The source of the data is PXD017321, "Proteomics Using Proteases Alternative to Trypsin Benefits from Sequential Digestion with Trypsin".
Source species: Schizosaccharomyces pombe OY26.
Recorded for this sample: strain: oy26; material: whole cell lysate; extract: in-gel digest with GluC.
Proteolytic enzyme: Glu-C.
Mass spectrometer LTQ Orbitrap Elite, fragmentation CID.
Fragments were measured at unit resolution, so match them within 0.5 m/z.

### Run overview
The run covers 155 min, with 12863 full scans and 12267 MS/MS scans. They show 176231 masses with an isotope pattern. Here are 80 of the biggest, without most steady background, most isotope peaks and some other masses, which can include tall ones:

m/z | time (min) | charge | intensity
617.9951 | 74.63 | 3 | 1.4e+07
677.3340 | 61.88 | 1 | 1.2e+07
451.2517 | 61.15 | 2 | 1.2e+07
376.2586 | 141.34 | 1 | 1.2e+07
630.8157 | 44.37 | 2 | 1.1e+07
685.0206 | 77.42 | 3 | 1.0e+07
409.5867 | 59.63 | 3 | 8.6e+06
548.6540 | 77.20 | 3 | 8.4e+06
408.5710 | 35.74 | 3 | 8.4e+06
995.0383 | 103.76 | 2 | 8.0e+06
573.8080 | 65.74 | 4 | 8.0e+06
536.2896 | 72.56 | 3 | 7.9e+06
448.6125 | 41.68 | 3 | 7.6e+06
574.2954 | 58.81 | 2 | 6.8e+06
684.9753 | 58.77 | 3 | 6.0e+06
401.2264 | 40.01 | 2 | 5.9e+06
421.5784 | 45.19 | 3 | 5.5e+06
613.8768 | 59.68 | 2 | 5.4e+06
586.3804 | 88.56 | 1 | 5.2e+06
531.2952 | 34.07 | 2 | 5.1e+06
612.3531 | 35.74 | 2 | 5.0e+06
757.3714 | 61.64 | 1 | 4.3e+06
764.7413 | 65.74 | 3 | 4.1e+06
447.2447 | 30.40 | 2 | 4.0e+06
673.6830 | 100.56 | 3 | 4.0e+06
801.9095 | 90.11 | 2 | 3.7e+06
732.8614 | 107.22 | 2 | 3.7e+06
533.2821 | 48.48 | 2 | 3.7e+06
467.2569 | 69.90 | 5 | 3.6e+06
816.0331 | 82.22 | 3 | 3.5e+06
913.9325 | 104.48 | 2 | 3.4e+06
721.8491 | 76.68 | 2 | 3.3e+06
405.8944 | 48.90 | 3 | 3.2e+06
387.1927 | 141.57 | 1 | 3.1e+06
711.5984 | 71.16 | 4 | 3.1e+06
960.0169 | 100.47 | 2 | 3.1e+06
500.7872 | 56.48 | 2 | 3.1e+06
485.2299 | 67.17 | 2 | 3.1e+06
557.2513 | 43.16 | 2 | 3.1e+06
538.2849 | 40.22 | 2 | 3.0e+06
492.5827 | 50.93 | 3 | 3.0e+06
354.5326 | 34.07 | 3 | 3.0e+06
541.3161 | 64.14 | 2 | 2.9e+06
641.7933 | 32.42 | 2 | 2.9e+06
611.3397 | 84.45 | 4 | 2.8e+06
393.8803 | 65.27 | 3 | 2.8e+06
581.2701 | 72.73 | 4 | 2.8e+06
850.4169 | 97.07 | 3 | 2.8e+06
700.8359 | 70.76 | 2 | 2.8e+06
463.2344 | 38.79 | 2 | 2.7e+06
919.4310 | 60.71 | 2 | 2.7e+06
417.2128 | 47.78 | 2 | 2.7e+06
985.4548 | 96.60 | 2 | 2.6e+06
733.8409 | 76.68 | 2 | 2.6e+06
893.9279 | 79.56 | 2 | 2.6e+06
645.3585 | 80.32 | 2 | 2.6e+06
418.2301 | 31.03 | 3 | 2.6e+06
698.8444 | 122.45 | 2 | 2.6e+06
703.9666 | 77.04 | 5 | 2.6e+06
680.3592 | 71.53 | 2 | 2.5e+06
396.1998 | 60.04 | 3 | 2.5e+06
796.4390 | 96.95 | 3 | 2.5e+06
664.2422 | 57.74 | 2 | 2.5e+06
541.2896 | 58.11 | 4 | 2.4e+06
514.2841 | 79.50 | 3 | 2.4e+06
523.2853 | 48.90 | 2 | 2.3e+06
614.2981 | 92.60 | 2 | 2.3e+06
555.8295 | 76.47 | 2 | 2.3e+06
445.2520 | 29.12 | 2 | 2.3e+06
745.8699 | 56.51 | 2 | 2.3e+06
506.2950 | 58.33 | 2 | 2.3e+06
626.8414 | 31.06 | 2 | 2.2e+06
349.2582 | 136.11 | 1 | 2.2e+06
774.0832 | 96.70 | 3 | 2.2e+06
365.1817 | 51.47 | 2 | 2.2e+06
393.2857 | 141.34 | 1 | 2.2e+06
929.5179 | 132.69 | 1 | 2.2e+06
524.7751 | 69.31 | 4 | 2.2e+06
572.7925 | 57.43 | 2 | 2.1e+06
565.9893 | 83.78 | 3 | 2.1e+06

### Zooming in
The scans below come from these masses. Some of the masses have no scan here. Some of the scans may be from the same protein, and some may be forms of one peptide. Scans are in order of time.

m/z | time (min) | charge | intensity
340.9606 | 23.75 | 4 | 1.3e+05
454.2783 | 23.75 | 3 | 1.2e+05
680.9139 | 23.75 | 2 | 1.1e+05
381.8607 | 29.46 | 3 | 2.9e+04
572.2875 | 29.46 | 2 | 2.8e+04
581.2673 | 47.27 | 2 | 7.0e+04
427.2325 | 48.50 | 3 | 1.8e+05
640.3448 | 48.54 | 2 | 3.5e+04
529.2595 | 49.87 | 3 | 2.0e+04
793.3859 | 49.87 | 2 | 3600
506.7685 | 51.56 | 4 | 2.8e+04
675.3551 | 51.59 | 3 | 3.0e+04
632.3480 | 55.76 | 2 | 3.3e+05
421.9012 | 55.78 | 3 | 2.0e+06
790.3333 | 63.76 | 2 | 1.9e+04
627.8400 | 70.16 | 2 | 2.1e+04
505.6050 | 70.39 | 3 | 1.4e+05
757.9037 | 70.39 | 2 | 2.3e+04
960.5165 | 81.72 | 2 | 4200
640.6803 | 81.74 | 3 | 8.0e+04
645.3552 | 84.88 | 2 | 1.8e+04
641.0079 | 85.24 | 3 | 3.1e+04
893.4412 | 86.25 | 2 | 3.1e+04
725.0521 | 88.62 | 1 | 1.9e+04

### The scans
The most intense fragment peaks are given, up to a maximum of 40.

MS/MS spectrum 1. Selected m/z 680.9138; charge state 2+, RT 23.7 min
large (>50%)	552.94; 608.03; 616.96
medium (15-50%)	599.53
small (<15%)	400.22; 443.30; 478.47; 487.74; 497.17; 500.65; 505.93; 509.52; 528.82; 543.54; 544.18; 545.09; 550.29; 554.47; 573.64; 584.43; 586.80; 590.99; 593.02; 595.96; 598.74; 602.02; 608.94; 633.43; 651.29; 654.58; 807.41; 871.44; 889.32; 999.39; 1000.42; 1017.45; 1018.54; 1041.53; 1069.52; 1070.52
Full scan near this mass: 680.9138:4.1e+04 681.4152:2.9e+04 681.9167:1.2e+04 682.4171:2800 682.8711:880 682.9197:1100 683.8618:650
Peptide matches:
1. VVKARRASSMKK - very likely, 85%
2. something unlisted - long shot, 15%
From: Small ribosomal subunit protein eS6B (rps602, Q9C0Z7)
Fragment matches:
  608.03 b_11++
  1069.52 b_10-NH3
  651.29 y_6
  554.47 b_5
  1017.45 y_9-NH3
  1070.52 b_10-NH3 13C
  1018.54 y_9-NH3 13C

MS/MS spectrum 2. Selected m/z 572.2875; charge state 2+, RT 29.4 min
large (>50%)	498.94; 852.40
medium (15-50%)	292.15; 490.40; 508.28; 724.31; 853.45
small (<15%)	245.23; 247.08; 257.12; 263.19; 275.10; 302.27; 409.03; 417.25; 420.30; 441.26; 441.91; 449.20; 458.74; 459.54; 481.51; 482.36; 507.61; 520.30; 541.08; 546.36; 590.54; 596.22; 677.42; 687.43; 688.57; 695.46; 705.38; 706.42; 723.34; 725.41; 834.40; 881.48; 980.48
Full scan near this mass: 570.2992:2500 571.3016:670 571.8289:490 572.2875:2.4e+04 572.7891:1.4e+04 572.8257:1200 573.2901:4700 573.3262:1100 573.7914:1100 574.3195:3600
Peptide matches:
1. YKKKFGEDE - near certain, 99%
From: Probable pyridoxamine 5'-phosphate oxidase (SPAC1093.02, Q9UTQ1)
Fragment matches:
  498.94 b_8++
  852.40 y_7
  724.31 y_6
  853.45 y_7 13C
  292.15 b_2
  441.26 b_7++
  725.41 y_6 13C
  881.48 b_7
  275.10 b_2-NH3
  596.22 y_5
  449.20 y_4
  263.19 y_2
  695.46 b_5
  980.48 y_8
  677.42 b_5-H2O
  834.40 y_7-H2O
  420.30 b_3

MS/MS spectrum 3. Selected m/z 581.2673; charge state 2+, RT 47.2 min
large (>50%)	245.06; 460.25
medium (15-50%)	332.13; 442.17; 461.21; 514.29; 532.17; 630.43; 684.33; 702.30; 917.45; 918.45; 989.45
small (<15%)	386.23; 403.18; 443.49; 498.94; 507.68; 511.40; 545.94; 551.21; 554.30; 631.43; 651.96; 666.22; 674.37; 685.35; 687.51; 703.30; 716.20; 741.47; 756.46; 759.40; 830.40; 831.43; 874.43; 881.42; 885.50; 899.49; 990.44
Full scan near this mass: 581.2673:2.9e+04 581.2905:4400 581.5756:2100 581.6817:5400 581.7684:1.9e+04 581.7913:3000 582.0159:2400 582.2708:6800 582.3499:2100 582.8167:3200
Peptide matches:
1. ATDDEGIKSPE - near certain, 99%
From: Probable pyridoxamine 5'-phosphate oxidase (SPAC1093.02, Q9UTQ1)
Fragment matches:
  460.25 y_4
  245.06 y_2
  630.43 y_6
  917.45 b_9
  332.13 y_3
  702.30 b_7
  684.33 b_7-H2O
  989.45 y_9
  461.21 y_4 13C
  918.45 b_9 13C
  532.17 b_5
  442.17 y_4-H2O
  545.94 y_10++
  631.43 y_6 13C
  403.18 b_4
  759.40 y_7
  874.43 y_8
  830.40 b_8
  703.30 b_7 13C
  990.44 y_9 13C
  685.35 b_7-H2O 13C
  741.47 y_7-H2O
  899.49 b_9-H2O
  831.43 b_8 13C

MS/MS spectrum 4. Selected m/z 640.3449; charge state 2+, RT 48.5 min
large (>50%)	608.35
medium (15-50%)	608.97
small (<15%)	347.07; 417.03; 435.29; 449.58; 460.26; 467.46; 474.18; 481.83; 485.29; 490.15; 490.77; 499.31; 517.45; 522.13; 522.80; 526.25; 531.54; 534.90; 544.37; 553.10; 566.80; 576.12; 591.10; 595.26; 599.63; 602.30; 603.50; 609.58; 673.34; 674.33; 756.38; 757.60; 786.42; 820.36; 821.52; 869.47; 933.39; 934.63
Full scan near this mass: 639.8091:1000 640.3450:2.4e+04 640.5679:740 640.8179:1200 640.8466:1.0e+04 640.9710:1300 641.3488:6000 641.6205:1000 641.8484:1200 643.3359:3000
Peptide matches:
1. FAQLM[Oxidation]AKRVAE - near certain, 99%
From: Small ribosomal subunit protein eS6B (rps602, Q9C0Z7) (or a close relative)
Fragment matches:
  673.34 y_6
  474.18 y_4
  566.80 y_10++ or b_10++
  820.36 y_7
  347.07 b_3
  602.30 y_5
  674.33 y_6 13C
  933.39 y_8
  460.26 b_4
  821.52 y_7 13C
  603.50 y_5 13C

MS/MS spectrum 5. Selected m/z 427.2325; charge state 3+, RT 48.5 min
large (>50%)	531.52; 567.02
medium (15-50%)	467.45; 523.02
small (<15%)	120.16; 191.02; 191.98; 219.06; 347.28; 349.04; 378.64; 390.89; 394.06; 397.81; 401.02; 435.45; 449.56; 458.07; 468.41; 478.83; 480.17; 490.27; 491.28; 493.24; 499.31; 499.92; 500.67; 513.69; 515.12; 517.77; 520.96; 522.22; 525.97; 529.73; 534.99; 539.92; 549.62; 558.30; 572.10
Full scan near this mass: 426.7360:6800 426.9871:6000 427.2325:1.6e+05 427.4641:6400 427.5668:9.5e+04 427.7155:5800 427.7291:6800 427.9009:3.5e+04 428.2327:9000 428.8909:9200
Peptide matches:
1. FAQLM[Oxidation]AKRVAE - very likely, 90%
From: Small ribosomal subunit protein eS6B (rps602, Q9C0Z7) (or a close relative)
Fragment matches:
  531.52 y_9++ or b_9++
  567.02 y_10++ or b_10++
  467.45 y_8++
  191.02 a_2
  522.22 b_9-H2O++ or y_9-H2O++
  219.06 y_2 or b_2

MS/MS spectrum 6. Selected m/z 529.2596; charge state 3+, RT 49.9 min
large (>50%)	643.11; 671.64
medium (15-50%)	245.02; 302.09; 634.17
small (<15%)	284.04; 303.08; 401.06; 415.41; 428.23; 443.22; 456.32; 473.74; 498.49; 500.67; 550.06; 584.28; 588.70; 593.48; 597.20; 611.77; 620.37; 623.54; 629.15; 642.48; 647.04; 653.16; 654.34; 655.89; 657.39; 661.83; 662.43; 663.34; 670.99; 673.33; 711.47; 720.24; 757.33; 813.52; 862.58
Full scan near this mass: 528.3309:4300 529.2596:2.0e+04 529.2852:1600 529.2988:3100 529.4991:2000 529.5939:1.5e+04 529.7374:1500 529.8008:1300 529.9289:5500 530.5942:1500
Peptide matches:
1. KRMGQEVPGDSVGPE - near certain, 99%
From: Small ribosomal subunit protein eS6B (rps602, Q9C0Z7) (or a close relative)
Fragment matches:
  671.64 b_13++
  643.11 b_12++
  634.17 b_12-H2O++ or b_12-NH3++
  245.02 y_2
  302.09 y_3
  593.48 b_11++
  415.41 b_7++
  401.06 y_4
  757.33 y_8
  284.04 y_3-H2O

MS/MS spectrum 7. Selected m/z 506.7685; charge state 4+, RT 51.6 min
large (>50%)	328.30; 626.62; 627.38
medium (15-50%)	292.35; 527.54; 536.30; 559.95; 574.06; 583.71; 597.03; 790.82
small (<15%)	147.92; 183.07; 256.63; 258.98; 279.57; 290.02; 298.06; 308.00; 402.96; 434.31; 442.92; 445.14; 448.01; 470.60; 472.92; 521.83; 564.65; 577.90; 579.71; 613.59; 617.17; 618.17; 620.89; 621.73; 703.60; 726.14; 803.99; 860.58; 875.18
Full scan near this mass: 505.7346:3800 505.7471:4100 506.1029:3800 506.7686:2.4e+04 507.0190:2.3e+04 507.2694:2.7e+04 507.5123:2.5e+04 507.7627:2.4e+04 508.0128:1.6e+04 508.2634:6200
Peptide matches:
1. NLNKRRNLVDVQEPAEE - very likely, 90%
From: Importin subunit alpha-1 (cut15, O14063)
Fragment matches:
  626.62 b_5
  583.71 b_15+++
  527.54 b_13+++
  559.95 b_14+++
  790.82 b_13++
  470.60 b_4
  726.14 b_12++

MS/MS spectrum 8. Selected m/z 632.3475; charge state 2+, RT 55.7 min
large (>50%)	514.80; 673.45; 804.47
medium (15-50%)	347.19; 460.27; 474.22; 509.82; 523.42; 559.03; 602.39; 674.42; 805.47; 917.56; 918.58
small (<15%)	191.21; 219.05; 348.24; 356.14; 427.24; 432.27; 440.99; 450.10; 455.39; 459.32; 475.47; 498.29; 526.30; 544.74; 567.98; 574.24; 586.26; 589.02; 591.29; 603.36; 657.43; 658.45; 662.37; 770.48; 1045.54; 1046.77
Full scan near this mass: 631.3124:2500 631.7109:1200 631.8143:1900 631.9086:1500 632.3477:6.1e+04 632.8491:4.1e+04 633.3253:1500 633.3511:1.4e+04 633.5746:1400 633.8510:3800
Compared with scan 4, this peptide measures about 15.99 Da lighter. Shared peaks include scan 4's b_3, b_4, y_4, y_5 and y_6. Moved by the same mass: scan 4's y_7 to 804.47, y_8 to 917.56.
Peptide matches:
1. FAQLMAKRVAE - near certain, 99%
From: Small ribosomal subunit protein eS6B (rps602, Q9C0Z7) (or a close relative)
Fragment matches:
  804.47 y_7
  673.45 y_6
  474.22 y_4
  917.56 y_8
  559.03 y_10++ or b_10++
  805.47 y_7 13C
  602.39 y_5
  347.19 b_3
  523.42 y_9++ or b_9++
  674.42 y_6 13C
  918.58 y_8 13C
  460.27 b_4
  603.36 y_5 13C
  1045.54 y_9
  219.05 y_2 or b_2
  459.32 y_8++
  662.37 b_6
  591.29 b_5
  432.27 a_4
  191.21 a_2
  574.24 b_5-NH3

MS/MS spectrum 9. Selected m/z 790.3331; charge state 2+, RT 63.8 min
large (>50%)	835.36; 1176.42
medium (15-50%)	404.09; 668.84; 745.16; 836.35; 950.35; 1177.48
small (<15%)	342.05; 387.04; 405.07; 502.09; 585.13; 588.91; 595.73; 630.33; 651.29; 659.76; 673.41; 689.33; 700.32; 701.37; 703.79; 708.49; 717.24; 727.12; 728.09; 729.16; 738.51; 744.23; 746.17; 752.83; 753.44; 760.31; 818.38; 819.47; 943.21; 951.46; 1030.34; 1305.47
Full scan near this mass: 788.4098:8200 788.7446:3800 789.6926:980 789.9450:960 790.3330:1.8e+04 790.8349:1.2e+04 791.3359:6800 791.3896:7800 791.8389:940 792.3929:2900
Peptide matches: unassigned

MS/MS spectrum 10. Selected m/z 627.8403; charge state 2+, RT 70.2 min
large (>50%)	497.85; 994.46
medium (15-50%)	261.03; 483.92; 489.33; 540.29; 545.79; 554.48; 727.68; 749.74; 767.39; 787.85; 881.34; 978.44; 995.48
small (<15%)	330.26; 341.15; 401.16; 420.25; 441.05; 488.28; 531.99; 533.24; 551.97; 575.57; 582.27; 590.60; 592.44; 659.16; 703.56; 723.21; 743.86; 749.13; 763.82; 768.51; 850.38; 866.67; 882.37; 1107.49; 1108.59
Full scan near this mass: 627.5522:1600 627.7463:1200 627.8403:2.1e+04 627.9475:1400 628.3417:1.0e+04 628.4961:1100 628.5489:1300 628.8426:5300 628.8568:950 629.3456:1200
Peptide matches:
1. IYQKAYNIIE - near certain, 99%
From: Importin subunit alpha-1 (cut15, O14063)
Fragment matches:
  994.46 b_8
  497.85 b_8++
  995.48 b_8 13C
  767.39 b_6
  261.03 y_2
  881.34 b_7
  978.44 y_8
  1107.49 b_9
  882.37 b_7 13C
  1108.59 b_9 13C
  488.28 y_4
  768.51 b_6 13C
  533.24 b_4
  850.38 y_7

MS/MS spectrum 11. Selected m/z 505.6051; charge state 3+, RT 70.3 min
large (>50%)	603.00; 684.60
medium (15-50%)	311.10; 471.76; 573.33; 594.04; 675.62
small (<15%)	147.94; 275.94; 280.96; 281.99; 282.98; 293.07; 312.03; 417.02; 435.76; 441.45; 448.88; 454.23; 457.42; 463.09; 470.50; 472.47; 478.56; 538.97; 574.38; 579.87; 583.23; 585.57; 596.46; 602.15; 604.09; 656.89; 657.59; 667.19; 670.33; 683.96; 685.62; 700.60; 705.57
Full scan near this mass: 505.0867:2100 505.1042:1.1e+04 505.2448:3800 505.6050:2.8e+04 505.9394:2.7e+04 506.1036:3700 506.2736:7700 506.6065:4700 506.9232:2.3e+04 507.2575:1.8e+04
Peptide matches:
1. KLIFAPSRYQYE - near certain, 99%
From: Probable pyridoxamine 5'-phosphate oxidase (SPAC1093.02, Q9UTQ1)
Fragment matches:
  603.00 b_10++
  684.60 b_11++
  675.62 b_11-H2O++
  594.04 b_10-H2O++
  471.76 y_7++
  573.33 b_5
  311.10 y_2
  463.09 y_7-H2O++ or y_7-NH3++
  457.42 b_8++
  538.97 b_9++
  574.38 b_5 13C
  147.94 y_1
  293.07 y_2-H2O
  602.15 y_4
  670.33 b_6

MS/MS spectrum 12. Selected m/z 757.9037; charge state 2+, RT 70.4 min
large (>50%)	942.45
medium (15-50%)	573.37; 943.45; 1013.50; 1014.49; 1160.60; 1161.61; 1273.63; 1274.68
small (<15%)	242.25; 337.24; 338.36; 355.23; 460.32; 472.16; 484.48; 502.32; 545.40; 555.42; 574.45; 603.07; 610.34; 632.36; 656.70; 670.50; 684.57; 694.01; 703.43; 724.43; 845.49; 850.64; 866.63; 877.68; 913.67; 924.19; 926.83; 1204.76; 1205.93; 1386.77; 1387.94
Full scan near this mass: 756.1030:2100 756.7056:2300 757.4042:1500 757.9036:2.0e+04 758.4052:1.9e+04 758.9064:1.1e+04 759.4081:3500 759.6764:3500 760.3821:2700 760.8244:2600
The same neutral mass as scan 11, at another charge and at about the same time. The peaks in common include that scan's b_5, b_6, b_10++ and b_11++.
Peptide matches:
1. KLIFAPSRYQYE - near certain, 99%
From: Probable pyridoxamine 5'-phosphate oxidase (SPAC1093.02, Q9UTQ1)
Fragment matches:
  942.45 y_7
  1160.60 y_9
  943.45 y_7 13C
  1013.50 y_8
  1273.63 y_10
  573.37 b_5
  1161.61 y_9 13C
  1014.49 y_8 13C
  1274.68 y_10 13C
  684.57 b_11++
  603.07 b_10++
  1386.77 y_11
  670.50 b_6
  574.45 b_5 13C
  337.24 b_3-H2O
  502.32 b_4
  1387.94 y_11 13C
  1204.76 b_10
  545.40 a_5
  355.23 b_3
  694.01 y_11++
  555.42 b_5-H2O
  913.67 b_8
  242.25 b_2
  845.49 y_6
  1205.93 b_10 13C
  484.48 b_4-H2O

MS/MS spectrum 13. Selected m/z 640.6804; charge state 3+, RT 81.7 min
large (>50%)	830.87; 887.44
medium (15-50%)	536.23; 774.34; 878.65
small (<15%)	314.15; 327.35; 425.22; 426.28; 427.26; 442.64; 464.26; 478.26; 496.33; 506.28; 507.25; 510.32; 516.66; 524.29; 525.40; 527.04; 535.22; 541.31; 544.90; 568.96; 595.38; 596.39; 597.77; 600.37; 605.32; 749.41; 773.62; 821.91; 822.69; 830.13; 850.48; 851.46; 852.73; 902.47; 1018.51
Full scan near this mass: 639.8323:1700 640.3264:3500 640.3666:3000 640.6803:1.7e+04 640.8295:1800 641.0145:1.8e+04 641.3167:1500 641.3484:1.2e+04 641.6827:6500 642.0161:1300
Peptide matches:
1. MKLNISYPANGTQKLIE - near certain, 99%
From: Small ribosomal subunit protein eS6B (rps602, Q9C0Z7) (or a close relative)
Fragment matches:
  887.44 b_16++
  830.87 y_15++ or b_15++
  774.34 y_14++ or b_14++
  536.23 y_10++
  527.04 y_10-H2O++
  850.48 b_7
  595.38 b_11++
  442.64 y_8-H2O++
  851.46 b_7 13C
  600.37 b_5
  902.47 y_8
  1018.51 b_9

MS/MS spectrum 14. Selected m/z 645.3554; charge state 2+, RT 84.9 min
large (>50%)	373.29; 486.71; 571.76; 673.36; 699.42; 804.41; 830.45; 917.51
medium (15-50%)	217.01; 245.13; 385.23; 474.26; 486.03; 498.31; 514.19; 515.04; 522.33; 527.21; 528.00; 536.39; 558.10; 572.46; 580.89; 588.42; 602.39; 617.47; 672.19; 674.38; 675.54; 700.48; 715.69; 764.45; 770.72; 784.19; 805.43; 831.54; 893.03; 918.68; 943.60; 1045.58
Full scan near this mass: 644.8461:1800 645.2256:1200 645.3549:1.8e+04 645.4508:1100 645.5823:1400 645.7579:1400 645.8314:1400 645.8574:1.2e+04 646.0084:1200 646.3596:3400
Against scan 8, this peptide measures about 26.02 Da heavier. Shared peaks include scan 8's y_4, y_5, y_6, y_7, y_8 and y_9. Moved by the same mass: that scan's b_3 to 373.29.
Peptide matches:
1. [Delta:H(2)C(2)]-FAQLMAKRVAE - likely, 80%
2. something unlisted - long shot, 20%
From: Small ribosomal subunit protein eS6B (rps602, Q9C0Z7) (or a close relative), if the peptide is right
Fragment matches:
  804.41 y_7
  373.29 b_3
  673.36 y_6
  917.51 y_8
  602.39 y_5
  245.13 b_2
  536.39 b_9++
  474.26 y_4
  805.43 y_7 13C
  1045.58 y_9
  674.38 y_6 13C
  217.01 a_2
  918.68 y_8 13C

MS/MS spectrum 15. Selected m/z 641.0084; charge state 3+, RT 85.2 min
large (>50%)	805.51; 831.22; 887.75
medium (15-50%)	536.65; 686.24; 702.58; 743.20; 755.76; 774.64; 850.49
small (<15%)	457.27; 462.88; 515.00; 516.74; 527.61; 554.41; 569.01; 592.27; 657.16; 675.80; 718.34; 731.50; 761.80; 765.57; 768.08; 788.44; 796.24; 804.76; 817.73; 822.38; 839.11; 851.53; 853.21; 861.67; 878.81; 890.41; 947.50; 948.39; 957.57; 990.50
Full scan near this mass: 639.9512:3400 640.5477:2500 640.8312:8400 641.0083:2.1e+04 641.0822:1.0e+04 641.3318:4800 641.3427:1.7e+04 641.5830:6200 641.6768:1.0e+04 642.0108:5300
Relative to scan 13, this peptide measures about 0.98 Da heavier. The peaks in common include that scan's b_7, b_16++ and y_10++.
Peptide matches:
1. MKLNISYPAN[Deamidated]GTQKLIE - very likely, 95%
From: Small ribosomal subunit protein eS6B (rps602, Q9C0Z7) (or a close relative)
Fragment matches:
  887.75 b_16++
  831.22 b_15++
  774.64 b_14++
  536.65 y_10++
  850.49 b_7
  947.50 b_8
  718.34 y_13++
  851.53 b_7 13C
  788.44 y_7
  731.50 y_6

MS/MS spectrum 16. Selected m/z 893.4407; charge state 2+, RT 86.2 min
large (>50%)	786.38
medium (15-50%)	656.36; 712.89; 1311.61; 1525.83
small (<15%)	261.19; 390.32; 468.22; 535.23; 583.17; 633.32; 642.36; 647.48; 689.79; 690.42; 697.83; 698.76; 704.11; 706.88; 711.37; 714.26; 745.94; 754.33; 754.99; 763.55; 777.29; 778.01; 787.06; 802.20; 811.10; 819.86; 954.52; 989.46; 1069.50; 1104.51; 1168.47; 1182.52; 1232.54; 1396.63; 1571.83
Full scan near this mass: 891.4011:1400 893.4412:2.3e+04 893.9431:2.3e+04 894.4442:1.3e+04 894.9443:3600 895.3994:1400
Peptide matches:
1. TIPLEQDKENDLELE - near certain, 99%
From: Importin subunit alpha-1 (cut15, O14063)
Fragment matches:
  786.38 y_13++
  1525.83 b_13
  811.10 b_14-H2O++
  754.33 b_13-H2O++
  763.55 b_13++
  819.86 b_14++
  1396.63 b_12
  1571.83 y_13
  989.46 y_8
  642.36 b_11++
  261.19 y_2
  1104.51 y_9
  1168.47 b_10
  1232.54 y_10
  714.26 y_6-H2O
  390.32 y_3

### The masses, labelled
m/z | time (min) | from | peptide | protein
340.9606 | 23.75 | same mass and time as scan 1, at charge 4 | VVKARRASSMKK | rps602
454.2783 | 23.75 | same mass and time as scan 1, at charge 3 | VVKARRASSMKK | rps602
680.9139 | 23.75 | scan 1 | VVKARRASSMKK | rps602
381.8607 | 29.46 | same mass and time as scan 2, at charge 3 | YKKKFGEDE | SPAC1093.02
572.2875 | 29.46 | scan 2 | YKKKFGEDE | SPAC1093.02
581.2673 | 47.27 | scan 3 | ATDDEGIKSPE | SPAC1093.02
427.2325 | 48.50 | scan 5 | FAQLM[Oxidation]AKRVAE | rps602 (or a close relative)
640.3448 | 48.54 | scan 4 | FAQLM[Oxidation]AKRVAE | rps602 (or a close relative)
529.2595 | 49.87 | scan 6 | KRMGQEVPGDSVGPE | rps602 (or a close relative)
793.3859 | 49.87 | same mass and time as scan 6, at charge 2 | KRMGQEVPGDSVGPE | rps602 (or a close relative)
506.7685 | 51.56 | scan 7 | NLNKRRNLVDVQEPAEE | cut15
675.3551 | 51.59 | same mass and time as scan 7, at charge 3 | NLNKRRNLVDVQEPAEE | cut15
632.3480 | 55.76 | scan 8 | FAQLMAKRVAE | rps602 (or a close relative)
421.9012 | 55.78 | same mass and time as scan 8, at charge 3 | FAQLMAKRVAE | rps602 (or a close relative)
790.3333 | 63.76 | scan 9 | unknown | -
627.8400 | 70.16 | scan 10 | IYQKAYNIIE | cut15
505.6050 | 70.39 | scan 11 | KLIFAPSRYQYE | SPAC1093.02
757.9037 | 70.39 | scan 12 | KLIFAPSRYQYE | SPAC1093.02
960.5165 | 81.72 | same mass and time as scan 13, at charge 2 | MKLNISYPANGTQKLIE | rps602 (or a close relative)
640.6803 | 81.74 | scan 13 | MKLNISYPANGTQKLIE | rps602 (or a close relative)
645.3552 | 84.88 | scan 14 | [Delta:H(2)C(2)]-FAQLMAKRVAE (uncertain) | rps602 (or a close relative), if the peptide is right
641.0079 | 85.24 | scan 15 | MKLNISYPAN[Deamidated]GTQKLIE | rps602 (or a close relative)
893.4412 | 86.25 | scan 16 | TIPLEQDKENDLELE | cut15
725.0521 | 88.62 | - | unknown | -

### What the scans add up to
- Scans 1, 4, 5, 6, 8, 13 and 15: 4 peptides of Small ribosomal subunit protein eS6B (rps602, Q9C0Z7). These scans cover residues 1-17, 30-44, 211-221 and 228-239 of its 239 residues. 3 of the peptides could also come from a close relative. Scan 14 may belong here too.
- Scans 2, 3, 11 and 12: 3 peptides of Probable pyridoxamine 5'-phosphate oxidase (SPAC1093.02, Q9UTQ1). These scans cover residues 11-22, 47-57 and 171-179 of its 231 residues.
- Scans 7, 10 and 16: 3 peptides of Importin subunit alpha-1 (cut15, O14063). These scans cover residues 46-77 and 488-497 of its 542 residues.